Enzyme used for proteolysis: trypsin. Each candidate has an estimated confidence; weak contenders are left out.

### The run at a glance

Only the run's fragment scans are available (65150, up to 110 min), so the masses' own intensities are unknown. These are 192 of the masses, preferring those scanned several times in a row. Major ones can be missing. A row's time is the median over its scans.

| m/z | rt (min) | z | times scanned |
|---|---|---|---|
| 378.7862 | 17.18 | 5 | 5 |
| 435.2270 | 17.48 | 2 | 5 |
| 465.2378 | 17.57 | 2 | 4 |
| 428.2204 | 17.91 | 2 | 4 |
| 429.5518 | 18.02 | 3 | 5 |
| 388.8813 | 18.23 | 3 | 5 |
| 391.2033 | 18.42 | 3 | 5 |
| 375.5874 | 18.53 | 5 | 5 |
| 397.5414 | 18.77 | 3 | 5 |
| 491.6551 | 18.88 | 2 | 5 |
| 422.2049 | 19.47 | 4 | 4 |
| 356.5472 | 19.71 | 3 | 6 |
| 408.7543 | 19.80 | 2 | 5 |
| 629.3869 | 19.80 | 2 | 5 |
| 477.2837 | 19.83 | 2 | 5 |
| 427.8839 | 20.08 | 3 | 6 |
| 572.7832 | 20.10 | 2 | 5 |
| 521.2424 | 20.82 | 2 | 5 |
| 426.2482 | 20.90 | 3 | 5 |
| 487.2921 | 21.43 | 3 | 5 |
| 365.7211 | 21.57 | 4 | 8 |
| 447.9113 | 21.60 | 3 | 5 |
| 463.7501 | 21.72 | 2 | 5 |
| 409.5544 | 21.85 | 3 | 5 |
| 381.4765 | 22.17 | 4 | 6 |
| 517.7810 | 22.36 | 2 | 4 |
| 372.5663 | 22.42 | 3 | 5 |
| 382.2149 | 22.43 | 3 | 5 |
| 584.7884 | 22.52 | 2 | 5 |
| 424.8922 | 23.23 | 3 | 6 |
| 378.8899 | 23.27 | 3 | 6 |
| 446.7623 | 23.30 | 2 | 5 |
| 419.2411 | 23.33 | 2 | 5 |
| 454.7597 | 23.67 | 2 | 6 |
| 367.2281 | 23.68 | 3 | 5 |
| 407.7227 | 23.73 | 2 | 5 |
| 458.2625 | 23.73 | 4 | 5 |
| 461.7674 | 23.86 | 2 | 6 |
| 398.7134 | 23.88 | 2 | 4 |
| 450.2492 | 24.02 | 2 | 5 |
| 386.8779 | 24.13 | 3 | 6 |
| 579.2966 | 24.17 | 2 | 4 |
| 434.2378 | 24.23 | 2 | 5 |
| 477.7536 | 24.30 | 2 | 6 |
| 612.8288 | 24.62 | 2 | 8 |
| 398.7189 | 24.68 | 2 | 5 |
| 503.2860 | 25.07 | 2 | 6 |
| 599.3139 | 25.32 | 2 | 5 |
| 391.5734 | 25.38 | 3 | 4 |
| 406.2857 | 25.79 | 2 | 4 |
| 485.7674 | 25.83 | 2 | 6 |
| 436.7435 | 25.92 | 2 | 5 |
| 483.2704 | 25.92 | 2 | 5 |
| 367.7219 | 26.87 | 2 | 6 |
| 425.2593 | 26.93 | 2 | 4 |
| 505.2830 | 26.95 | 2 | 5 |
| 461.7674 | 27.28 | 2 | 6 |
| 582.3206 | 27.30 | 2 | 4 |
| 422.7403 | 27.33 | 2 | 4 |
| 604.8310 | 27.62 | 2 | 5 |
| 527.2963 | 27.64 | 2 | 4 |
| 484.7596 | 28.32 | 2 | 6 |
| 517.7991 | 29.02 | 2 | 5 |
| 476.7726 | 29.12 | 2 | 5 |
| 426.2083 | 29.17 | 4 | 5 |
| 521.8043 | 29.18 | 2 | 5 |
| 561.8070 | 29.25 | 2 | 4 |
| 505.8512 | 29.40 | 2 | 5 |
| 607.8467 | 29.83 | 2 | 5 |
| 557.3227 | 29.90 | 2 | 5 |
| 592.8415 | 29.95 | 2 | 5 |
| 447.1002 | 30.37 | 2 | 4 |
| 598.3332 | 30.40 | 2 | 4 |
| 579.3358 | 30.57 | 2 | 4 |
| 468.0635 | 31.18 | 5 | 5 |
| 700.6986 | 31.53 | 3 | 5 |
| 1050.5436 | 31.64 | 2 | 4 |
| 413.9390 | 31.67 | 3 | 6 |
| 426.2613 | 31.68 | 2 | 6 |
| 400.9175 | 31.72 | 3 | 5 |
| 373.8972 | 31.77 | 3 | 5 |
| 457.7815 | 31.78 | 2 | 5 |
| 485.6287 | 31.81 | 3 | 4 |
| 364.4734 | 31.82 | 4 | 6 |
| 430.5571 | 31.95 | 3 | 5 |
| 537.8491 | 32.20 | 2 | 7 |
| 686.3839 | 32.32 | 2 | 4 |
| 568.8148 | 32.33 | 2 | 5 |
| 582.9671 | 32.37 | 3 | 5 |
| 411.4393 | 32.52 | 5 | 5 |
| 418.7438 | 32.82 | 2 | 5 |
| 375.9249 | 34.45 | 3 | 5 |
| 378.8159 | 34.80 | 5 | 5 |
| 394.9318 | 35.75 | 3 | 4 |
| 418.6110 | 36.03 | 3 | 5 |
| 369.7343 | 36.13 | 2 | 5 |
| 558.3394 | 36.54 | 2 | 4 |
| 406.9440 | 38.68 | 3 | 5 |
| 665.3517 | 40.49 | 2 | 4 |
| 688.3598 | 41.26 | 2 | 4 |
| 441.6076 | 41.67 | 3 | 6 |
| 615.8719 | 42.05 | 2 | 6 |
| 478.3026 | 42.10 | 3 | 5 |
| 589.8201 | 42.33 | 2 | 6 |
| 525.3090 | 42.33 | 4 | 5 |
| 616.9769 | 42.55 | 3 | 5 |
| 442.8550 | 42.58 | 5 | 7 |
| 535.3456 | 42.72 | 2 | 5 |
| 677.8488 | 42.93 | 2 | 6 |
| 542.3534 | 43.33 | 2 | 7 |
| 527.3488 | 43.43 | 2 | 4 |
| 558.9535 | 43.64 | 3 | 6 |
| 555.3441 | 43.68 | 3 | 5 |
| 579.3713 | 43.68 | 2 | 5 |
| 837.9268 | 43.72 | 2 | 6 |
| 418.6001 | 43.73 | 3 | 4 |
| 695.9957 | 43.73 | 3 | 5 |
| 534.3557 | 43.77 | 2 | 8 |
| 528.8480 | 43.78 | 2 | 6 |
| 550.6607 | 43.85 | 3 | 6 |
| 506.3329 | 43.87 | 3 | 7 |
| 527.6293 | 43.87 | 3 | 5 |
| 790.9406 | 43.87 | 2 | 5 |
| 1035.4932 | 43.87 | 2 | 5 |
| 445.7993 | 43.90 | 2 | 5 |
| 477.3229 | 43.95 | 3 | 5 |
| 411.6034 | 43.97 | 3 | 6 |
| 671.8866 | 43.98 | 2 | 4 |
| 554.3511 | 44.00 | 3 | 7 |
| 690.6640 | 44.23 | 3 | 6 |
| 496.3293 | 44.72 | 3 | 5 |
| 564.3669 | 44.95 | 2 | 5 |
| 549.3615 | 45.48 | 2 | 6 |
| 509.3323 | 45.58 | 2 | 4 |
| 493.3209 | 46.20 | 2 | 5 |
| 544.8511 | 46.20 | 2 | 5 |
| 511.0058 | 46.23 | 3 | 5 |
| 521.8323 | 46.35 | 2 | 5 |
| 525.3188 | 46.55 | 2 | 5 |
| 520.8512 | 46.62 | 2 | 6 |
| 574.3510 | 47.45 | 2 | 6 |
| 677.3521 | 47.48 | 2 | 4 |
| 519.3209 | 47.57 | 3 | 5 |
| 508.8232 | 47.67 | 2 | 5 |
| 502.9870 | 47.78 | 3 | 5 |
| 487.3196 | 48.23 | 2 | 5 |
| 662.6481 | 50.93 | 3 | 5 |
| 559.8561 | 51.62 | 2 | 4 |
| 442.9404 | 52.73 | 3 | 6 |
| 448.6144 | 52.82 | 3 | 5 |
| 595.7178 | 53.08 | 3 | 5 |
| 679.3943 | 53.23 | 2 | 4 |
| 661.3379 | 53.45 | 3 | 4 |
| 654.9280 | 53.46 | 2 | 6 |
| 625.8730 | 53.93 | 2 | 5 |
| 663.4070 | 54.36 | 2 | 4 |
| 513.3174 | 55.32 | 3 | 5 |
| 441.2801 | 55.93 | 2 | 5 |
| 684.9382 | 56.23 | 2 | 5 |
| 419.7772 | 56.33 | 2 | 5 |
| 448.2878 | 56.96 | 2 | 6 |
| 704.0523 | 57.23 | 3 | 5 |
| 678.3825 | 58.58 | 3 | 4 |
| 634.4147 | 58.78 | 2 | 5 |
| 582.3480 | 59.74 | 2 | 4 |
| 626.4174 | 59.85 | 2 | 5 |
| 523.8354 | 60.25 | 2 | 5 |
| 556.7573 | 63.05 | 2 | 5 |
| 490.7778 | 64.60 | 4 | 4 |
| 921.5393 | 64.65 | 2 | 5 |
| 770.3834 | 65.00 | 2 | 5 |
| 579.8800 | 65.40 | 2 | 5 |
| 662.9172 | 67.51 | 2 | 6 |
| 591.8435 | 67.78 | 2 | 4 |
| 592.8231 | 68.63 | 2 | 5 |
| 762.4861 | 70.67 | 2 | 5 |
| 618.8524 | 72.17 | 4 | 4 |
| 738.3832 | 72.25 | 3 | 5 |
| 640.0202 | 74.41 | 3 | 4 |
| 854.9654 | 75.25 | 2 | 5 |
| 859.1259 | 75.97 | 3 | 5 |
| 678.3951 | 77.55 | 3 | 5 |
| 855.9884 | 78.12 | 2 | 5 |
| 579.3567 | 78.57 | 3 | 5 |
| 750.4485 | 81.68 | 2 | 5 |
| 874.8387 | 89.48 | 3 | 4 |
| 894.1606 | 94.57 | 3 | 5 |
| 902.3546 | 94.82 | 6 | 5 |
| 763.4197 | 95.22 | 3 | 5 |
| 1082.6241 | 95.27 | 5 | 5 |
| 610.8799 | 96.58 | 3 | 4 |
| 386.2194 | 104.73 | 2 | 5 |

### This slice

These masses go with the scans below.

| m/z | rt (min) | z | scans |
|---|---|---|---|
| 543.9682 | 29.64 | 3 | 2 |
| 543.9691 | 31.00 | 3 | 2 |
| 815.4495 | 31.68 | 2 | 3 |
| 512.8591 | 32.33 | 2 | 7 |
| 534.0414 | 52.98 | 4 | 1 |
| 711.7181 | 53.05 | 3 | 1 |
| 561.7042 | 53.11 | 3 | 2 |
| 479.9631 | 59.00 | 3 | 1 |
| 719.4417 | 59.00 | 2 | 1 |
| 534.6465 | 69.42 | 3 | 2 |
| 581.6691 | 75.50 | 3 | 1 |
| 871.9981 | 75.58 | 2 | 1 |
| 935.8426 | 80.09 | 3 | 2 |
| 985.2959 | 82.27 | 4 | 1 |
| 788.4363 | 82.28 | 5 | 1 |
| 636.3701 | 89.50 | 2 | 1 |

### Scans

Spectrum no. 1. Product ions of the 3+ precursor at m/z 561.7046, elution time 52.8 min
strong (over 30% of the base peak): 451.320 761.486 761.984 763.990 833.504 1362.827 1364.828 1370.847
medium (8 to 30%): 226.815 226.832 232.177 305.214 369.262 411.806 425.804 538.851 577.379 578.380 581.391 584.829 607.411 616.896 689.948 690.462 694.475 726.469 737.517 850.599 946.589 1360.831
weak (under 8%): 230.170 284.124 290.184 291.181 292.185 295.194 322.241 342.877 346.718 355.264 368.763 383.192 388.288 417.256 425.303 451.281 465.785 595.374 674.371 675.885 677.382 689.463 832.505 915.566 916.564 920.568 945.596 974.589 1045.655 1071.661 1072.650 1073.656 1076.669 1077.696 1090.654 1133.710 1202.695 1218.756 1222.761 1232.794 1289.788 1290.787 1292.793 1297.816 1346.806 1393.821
Annotated peaks: y1 +K[TMTpro] 451.320; y3 +GV 607.411; y5 +PE 833.504; y5 2+ 417.256; y6 +L 946.589; b1 +[TMTpro]-K[TMTpro] 737.517; b1 2+ 369.262; b2 +L 850.599; b2 2+ 425.804; b4 2+ +PE 538.851; b5 +G 1133.710; b6 +V 1232.794; b6 2+ 616.896; int(PEG) 284.124; int(PEGV) 383.192; whole tag 305.214
Interpretation: [TMTpro]-K[TMTpro]LPEGVK[TMTpro], probability 98%

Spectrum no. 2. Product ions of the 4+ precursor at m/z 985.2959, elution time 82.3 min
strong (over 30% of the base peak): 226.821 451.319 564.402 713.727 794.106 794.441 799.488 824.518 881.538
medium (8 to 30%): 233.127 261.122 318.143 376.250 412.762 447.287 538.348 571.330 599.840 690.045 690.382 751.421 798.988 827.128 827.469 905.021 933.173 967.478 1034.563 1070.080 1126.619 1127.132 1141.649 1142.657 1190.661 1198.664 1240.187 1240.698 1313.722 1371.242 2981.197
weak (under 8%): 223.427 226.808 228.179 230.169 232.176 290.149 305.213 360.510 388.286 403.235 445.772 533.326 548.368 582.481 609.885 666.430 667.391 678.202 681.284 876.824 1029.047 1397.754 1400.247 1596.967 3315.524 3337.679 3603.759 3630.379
Annotated peaks: y1 +K[TMTpro] 451.319; y2 +I 564.402; y4 +PY 824.518; y4 2+ 412.762; y5 +G 881.538; y7 +PY 1141.649; y7 2+ 571.330; y8 +G 1198.664; y8 2+ 599.840; b1 +[TMTpro]-A 376.250; b2 +A 447.287; b6 2+ 609.885; b7 2+ +L 666.430; b10 +GAH 1596.967; b10 2+ 798.988; b12 2+ +PD 905.021; b15 2+ +SGD 1034.563; b15 3+ 690.045; b16 2+ +A 1070.080; b16 3+ 713.727; b17 2+ +I 1126.619; b17 3+ 751.421; b18 2+ +Q 1190.661; b18 3+ 794.106; b19 2+ +V 1240.187; b19 3+ 827.128; b20 2+ +F 1313.722; b22 3+ +NG 933.173; int(PY-CO) 233.127; int(PY) 261.122; int(GPY) 318.143; whole tag 305.213; b15 3+ iso1 690.382; b18 3+ iso1 794.441; b10 2+ iso1 799.488; b19 3+ iso1 827.469; y7 iso1 1142.657; b19 2+ iso1 1240.698
Interpretation: [TMTpro]-AAPLK[TMTpro]ELGAHPDSGDAIQVFNGPYGPYIK[TMTpro], probability 99%

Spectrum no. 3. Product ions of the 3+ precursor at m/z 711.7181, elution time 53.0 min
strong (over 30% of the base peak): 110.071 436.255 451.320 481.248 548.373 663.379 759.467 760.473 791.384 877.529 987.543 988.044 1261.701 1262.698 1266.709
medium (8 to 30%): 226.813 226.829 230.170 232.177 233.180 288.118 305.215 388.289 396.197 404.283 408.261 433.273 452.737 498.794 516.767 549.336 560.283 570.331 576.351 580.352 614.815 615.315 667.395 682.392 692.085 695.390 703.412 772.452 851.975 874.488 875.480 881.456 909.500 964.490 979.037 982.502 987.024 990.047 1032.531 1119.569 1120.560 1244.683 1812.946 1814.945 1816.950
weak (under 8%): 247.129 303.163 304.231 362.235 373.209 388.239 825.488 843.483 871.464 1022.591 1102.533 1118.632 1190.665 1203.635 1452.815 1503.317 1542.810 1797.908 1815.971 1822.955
Annotated peaks: y1 +K[TMTpro] 451.320; y3 +TD 667.395; y5 +PL 877.529; b1 +[TMTpro]-V 404.283; b3 +MQ 663.379; b5 +SM 881.456; b6 +T 982.502; b7 +H 1119.569; b7 2+ 560.283; y6-H2O 2+ 498.794; b6-H2O 964.490; b7-NH3 1102.533; imm. H 110.071; whole tag 305.215
Interpretation: [TMTpro]-VMQSMTHHPLTDK[TMTpro], probability 99%

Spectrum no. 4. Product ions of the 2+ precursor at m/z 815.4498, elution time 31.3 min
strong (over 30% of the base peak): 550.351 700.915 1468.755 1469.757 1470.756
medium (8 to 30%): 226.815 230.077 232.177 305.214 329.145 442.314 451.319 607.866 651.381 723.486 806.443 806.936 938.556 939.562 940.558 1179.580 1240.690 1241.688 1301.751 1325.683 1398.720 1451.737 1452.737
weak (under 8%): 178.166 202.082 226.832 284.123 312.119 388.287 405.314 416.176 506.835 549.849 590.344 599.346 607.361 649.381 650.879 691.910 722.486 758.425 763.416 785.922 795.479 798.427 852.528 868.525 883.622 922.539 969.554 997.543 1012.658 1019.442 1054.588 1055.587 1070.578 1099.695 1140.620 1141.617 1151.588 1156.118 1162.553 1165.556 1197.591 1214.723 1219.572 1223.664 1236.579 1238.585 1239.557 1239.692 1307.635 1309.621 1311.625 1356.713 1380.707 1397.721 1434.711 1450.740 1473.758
Annotated peaks: y1 +K[TMTpro] 451.319; y2 +K[TMTpro] 883.622; y3 +E 1012.658; y4 +S 1099.695; y4 2+ 550.351; y5 +D 1214.723; y5 2+ 607.866; y6 +S 1301.751; y6 2+ 651.381; y7 2+ +V 700.915; y8 2+ +D 758.425; b2 +ND 230.077; b3 +V 329.145; b4 +S 416.176; b8 1179.580; y5-NH3 2+ 599.346; y7-H2O 2+ 691.910; b3-NH3 312.119; b8-NH3 1162.553; a2 202.082; a8 1151.588; precursor-H2O 2+ 806.443; precursor-NH3 2+ 806.936; int(SEK[TMTpro]) 649.381; whole tag 305.214
Interpretation: NDVSDSEK[TMTpro]K[TMTpro], probability 99%

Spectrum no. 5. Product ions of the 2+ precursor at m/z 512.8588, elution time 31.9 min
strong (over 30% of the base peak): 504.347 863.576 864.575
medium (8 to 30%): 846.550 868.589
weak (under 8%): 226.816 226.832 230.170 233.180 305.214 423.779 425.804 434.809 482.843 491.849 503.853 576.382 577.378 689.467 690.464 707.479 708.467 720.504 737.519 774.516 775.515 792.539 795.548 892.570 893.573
Annotated peaks: none
Interpretation: unassigned

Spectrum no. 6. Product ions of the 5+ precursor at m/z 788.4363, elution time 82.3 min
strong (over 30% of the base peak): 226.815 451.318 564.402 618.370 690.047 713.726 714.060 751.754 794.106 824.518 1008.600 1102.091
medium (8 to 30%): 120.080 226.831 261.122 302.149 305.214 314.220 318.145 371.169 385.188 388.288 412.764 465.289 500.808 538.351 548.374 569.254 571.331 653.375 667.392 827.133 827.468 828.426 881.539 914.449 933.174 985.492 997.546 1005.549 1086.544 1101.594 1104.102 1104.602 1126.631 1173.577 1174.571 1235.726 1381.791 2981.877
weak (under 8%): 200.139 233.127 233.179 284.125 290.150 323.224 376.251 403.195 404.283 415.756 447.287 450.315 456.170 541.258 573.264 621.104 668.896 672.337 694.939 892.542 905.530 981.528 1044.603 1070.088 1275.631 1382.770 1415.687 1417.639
The same neutral mass as scan 2, at another charge and at about the same time. Recurring here: scan 2's b19 3+, b22 3+, y1, y2, y4, y4 2+, y5 and y7 2+.
Annotated peaks: y1 +K[TMTpro] 451.318; y2 +I 564.402; y4 +PY 824.518; y4 2+ 412.764; y5 +G 881.539; y6 +Y 1044.603; y7 2+ +P 571.331; b1 +[TMTpro]-A 376.251; b2 +A 447.287; b8 2+ 694.939; b15 3+ 690.047; b16 2+ +A 1070.088; b16 3+ 713.726; b17 2+ +I 1126.631; b18 3+ +Q 794.106; b19 3+ +V 827.133; b22 3+ +FNG 933.174; int(GPY) 318.145; imm. F 120.080; whole tag 305.214; b16 3+ iso1 714.060; b19 3+ iso1 827.468
Interpretation: [TMTpro]-AAPLK[TMTpro]ELGAHPDSGDAIQVFNGPYGPYIK[TMTpro], probability 99%

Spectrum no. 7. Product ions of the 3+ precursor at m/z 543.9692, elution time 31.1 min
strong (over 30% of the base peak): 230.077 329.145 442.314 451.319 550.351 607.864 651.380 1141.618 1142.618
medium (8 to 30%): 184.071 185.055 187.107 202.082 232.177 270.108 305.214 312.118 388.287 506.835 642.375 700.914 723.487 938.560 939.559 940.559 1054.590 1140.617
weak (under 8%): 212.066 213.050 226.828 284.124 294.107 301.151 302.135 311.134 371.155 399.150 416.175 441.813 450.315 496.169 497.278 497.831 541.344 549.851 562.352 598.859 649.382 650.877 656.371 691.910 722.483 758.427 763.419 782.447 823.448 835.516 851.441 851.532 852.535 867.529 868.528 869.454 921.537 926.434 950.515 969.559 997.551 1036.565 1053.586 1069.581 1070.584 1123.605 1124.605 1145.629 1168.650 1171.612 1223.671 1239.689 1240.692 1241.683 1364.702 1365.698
Same neutral mass as scan 4, at another charge and at about the same time. The peaks in common include that scan's b3, b4, y1, y4 2+, y5 2+, y6 2+, y7 2+ and y8 2+.
Annotated peaks: y1 +K[TMTpro] 451.319; y2 2+ +K[TMTpro] 442.314; y3 2+ +E 506.835; y4 2+ +S 550.351; y5 2+ +D 607.864; y6 2+ +S 651.380; y7 2+ +V 700.914; y8 2+ +D 758.427; b2 +ND 230.077; b3 +V 329.145; b4 +S 416.175; y3-H2O 2+ 497.831; y4-H2O 2+ 541.344; y5-H2O 2+ 598.859; y6-H2O 2+ 642.375; y7-H2O 2+ 691.910; b2-H2O 212.066; b2-NH3 213.050; b3-H2O 311.134; b3-NH3 312.118; b4-NH3 399.150; a2 202.082; a3 301.151; int(VS) 187.107; int(DVS-H2O) 284.124; int(DVS) 302.135; int(EK[TMTpro]) 562.352; int(SEK[TMTpro]) 649.382; whole tag 305.214
Interpretation: NDVSDSEK[TMTpro]K[TMTpro], probability 99%

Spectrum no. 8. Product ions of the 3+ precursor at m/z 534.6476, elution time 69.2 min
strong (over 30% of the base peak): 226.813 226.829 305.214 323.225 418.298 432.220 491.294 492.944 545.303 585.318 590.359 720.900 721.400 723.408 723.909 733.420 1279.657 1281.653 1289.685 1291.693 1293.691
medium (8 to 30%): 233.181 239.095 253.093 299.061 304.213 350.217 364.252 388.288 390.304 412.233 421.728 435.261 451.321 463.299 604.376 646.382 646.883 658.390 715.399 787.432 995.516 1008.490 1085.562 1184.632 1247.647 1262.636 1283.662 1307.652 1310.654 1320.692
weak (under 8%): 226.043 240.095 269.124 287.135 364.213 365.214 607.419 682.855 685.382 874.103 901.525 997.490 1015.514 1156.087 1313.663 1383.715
Annotated peaks: y1 +K[TMTpro] 451.321; y2 +R 607.419; y2 2+ 304.213; y4 2+ +FD 435.261; y6 +WE 1184.632; b1 +[TMTpro]-I 418.298; b2 +W 604.376; b3 +E 733.420; b5 +FD 995.516; b3-H2O 715.399; a1 390.304; whole tag 305.214
Interpretation: [TMTpro]-IWEFDRK[TMTpro], probability 90%

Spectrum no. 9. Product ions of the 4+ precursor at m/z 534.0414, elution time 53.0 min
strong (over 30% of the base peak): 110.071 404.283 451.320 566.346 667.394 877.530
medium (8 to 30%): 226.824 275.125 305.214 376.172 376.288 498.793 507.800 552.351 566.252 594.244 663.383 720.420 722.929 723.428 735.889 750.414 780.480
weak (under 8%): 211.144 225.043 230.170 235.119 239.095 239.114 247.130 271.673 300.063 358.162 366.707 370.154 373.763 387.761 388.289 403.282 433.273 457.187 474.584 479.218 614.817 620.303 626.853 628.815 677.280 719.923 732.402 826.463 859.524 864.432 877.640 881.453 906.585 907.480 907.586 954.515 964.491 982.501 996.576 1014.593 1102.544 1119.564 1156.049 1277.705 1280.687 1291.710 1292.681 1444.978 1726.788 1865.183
Same neutral mass as scan 3, in a different charge state and at about the same time. Shared peaks include scan 3's b1, b3, b5, b6, b7, y1, y3 and y5.
Annotated peaks: y1 +K[TMTpro] 451.320; y2 +D 566.346; y3 +T 667.394; y4 +L 780.480; y5 +P 877.530; y6 +H 1014.593; y6 2+ 507.800; y8 2+ +TH 626.853; y10 2+ +SM 735.889; b1 +[TMTpro]-V 404.283; b3 +MQ 663.383; b4 +S 750.414; b5 +M 881.453; b6 +T 982.501; b7 +H 1119.564; b8 2+ +H 628.815; y5-H2O 859.524; y6-H2O 996.576; y6-H2O 2+ 498.793; b4-H2O 732.402; b5-NH3 864.432; b6-H2O 964.491; b7-NH3 1102.544; b8-NH3 2+ 620.303; a1 376.288; int(PL) 211.144; int(HP) 235.119; int(TH) 239.114; int(HH-CO) 247.130; int(HH) 275.125; int(THH-H2O) 358.162; int(MTH) 370.154; int(THH) 376.172; int(SMTH) 457.187; imm. H 110.071; whole tag 305.214
Interpretation: [TMTpro]-VMQSMTHHPLTDK[TMTpro], probability 99%

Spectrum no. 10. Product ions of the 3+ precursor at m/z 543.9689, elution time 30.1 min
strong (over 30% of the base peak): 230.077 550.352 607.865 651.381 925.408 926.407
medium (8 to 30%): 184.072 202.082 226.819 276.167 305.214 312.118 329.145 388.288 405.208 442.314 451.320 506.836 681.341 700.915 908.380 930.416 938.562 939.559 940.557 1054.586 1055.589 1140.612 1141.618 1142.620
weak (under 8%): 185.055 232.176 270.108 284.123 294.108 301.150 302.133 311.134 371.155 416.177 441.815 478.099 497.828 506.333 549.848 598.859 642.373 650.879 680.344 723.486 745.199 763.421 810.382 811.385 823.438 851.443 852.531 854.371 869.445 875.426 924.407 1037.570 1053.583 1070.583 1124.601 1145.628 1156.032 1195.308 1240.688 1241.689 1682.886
Same neutral mass as scan 4, in a different charge state. Recurring here: that scan's b2, b3, b4, y1, y4 2+, y5 2+, y6 2+ and y7 2+.
Annotated peaks: y1 +K[TMTpro] 451.320; y2 2+ +K[TMTpro] 442.314; y3 2+ +E 506.836; y4 2+ +S 550.352; y5 2+ +D 607.865; y6 2+ +S 651.381; y7 2+ +V 700.915; b2 +ND 230.077; b3 +V 329.145; b4 +S 416.177; y3-H2O 2+ 497.828; y5-H2O 2+ 598.859; y6-H2O 2+ 642.373; b3-H2O 311.134; b3-NH3 312.118; a2 202.082; a3 301.150; int(DVS-H2O) 284.123; int(DVS) 302.133; whole tag 305.214
Interpretation: NDVSDSEK[TMTpro]K[TMTpro], probability 99%

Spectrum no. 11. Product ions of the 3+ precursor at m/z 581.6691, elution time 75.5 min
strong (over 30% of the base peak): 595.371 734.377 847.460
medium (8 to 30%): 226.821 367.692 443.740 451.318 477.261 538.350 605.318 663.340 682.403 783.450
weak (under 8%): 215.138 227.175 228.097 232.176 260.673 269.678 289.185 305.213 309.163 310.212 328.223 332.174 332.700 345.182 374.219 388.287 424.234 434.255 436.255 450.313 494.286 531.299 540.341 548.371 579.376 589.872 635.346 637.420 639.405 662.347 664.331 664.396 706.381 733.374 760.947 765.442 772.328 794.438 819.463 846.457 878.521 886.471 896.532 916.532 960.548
Annotated peaks: y1 +K[TMTpro] 451.318; y2 +S 538.350; y2 2+ 269.678; y3 +G 595.371; y4 +S 682.403; y5 +T 783.450; y6 +L 896.532; b2 +[TMTpro]-GD 477.261; b3 +W 663.340; b4 +A 734.377; b5 +L 847.460; b6 +L 960.548; y2-H2O 2+ 260.673; y3-H2O 2+ 289.185; y4-H2O 664.396; y4-H2O 2+ 332.700; y5-H2O 765.442; y6-H2O 878.521; a3 635.346; a4 706.381; a5 819.463; int(LT) 215.138; int(LL) 227.175; int(LLT-H2O) 310.212; int(LLT) 328.223; whole tag 305.213
Interpretation: [TMTpro]-GDWALLTSGSK[TMTpro], probability 99%

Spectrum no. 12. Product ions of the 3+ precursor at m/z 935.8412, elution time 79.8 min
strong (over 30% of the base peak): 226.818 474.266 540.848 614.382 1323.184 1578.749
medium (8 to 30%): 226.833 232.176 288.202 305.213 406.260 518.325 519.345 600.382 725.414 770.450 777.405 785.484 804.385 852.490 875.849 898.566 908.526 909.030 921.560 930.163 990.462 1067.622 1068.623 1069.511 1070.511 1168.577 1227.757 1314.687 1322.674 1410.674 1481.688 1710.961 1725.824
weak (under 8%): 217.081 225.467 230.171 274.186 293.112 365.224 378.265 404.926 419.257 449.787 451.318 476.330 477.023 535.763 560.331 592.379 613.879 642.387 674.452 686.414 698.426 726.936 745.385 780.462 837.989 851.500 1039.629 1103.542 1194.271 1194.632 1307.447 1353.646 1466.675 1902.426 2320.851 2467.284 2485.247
Annotated peaks: y2 +IR 288.202; y4 +GE 474.266; y7 +SQD 804.385; y8 +W 990.462; y9 +L 1103.542; y11 +SY 1353.646; y12 +G 1410.674; y13 +A 1481.688; y14 +P 1578.749; y15 +F 1725.824; b1 +[TMTpro]-T 406.260; b2 +I 519.345; b3 2+ +K[TMTpro] 476.330; b4 2+ +E 540.848; b5 +F 1227.757; b5 2+ 614.382; b7 2+ +PA 698.426; b8 2+ +G 726.936; b9 2+ +S 770.450; b11 2+ +YL 908.526; a1 378.265; precursor-NH3 3+ 930.163; whole tag 305.213; b11 2+ iso1 909.030
Interpretation: [TMTpro]-TIK[TMTpro]EFPAGSYLWSQDGEIR, probability 99%

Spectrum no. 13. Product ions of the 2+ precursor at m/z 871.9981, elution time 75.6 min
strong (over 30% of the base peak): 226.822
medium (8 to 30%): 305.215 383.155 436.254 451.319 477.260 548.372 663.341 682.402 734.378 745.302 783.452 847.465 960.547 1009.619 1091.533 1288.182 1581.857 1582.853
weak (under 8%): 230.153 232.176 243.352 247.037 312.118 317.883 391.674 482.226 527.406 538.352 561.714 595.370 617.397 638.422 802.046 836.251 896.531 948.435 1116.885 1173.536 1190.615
Same neutral mass as scan 11, at another charge and at about the same time. Recurring here: that scan's b5, b6, y1, y2, y3, y4, y5 and y6.
Annotated peaks: y1 +K[TMTpro] 451.319; y2 +S 538.352; y3 +G 595.370; y4 +S 682.402; y5 +T 783.452; y6 +L 896.531; y7 +L 1009.619; b2 +[TMTpro]-GD 477.260; b3 +W 663.341; b4 +A 734.378; b5 +L 847.465; b6 +L 960.547; whole tag 305.215
Interpretation: [TMTpro]-GDWALLTSGSK[TMTpro], probability 99%

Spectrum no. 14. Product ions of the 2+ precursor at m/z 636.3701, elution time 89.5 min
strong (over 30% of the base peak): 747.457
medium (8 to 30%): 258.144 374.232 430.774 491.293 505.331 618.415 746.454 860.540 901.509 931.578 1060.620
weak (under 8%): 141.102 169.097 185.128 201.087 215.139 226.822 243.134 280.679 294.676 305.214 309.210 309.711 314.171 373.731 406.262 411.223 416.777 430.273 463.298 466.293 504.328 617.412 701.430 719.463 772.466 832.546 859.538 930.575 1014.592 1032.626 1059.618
Annotated peaks: y3 +PAA 258.144; b1 +[TMTpro]-W 491.293; b3 +PL 701.430; b4 +A 772.466; b5 +E 901.509; b6 +L 1014.592; a1 463.298; whole tag 305.214
Interpretation: [TMTpro]-WPLAELPAA, probability 90%

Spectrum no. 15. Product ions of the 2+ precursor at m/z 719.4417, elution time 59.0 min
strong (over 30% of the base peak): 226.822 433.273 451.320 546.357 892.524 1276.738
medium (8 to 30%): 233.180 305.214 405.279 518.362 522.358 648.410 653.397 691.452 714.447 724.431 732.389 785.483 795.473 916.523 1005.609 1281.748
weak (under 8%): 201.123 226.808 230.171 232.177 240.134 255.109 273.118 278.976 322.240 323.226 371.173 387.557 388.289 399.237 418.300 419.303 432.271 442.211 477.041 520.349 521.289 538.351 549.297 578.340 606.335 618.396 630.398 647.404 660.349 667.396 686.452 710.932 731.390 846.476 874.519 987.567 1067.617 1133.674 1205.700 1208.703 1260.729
Annotated peaks: y1 +K[TMTpro] 451.320; y2 +A 522.358; y3 +M 653.397; y4 +A 724.431; y5 +A 795.473; y6 +P 892.524; y7 +L 1005.609; b1 +[TMTpro]-Q 433.273; b2 +L 546.357; b4 +PA 714.447; b5 +A 785.483; b6 +M 916.523; b7 +A 987.567; a1 405.279; a2 518.362; a4 686.452; precursor-NH3 2+ 710.932; int(PAA) 240.134; int(PAAM) 371.173; int(PAAMA) 442.211; whole tag 305.214
Interpretation: [TMTpro]-QLPAAMAK[TMTpro], probability 99%

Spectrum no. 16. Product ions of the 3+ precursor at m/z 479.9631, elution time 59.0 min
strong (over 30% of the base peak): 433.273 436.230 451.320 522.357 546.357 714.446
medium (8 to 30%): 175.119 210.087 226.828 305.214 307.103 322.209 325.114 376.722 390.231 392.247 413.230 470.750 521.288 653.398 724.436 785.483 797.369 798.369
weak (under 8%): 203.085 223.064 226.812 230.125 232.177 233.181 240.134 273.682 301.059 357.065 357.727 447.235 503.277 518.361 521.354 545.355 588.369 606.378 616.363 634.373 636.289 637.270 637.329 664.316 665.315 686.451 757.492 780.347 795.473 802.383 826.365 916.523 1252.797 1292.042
Same neutral mass as scan 15, in a different charge state and at about the same time. Shared peaks include that scan's b4, b5, b6, y1, y2, y3, y4 and y5.
Annotated peaks: y1 +K[TMTpro] 451.320; y2 +A 522.357; y3 +M 653.398; y4 +A 724.436; y5 +A 795.473; b1 +[TMTpro]-Q 433.273; b2 +L 546.357; b4 +PA 714.446; b5 +A 785.483; b6 +M 916.523; a2 518.361; a4 686.451; a5 757.492; int(AM) 203.085; int(PAA) 240.134; whole tag 305.214
Interpretation: [TMTpro]-QLPAAMAK[TMTpro], probability 99%

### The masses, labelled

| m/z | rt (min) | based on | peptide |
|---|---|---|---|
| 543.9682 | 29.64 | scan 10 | NDVSDSEK[TMTpro]K[TMTpro] |
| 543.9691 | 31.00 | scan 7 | NDVSDSEK[TMTpro]K[TMTpro] |
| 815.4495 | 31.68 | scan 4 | NDVSDSEK[TMTpro]K[TMTpro] |
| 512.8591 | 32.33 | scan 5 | unassigned |
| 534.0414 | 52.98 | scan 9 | [TMTpro]-VMQSMTHHPLTDK[TMTpro] |
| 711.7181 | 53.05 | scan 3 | [TMTpro]-VMQSMTHHPLTDK[TMTpro] |
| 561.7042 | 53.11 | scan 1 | [TMTpro]-K[TMTpro]LPEGVK[TMTpro] |
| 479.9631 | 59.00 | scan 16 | [TMTpro]-QLPAAMAK[TMTpro] |
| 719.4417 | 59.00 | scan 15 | [TMTpro]-QLPAAMAK[TMTpro] |
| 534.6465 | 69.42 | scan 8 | [TMTpro]-IWEFDRK[TMTpro] |
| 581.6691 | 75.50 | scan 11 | [TMTpro]-GDWALLTSGSK[TMTpro] |
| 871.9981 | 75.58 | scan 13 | [TMTpro]-GDWALLTSGSK[TMTpro] |
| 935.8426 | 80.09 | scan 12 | [TMTpro]-TIK[TMTpro]EFPAGSYLWSQDGEIR |
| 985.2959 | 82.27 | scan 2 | [TMTpro]-AAPLK[TMTpro]ELGAHPDSGDAIQVFNGPYGPYIK[TMTpro] |
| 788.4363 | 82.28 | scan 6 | [TMTpro]-AAPLK[TMTpro]ELGAHPDSGDAIQVFNGPYGPYIK[TMTpro] |
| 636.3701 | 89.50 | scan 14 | [TMTpro]-WPLAELPAA |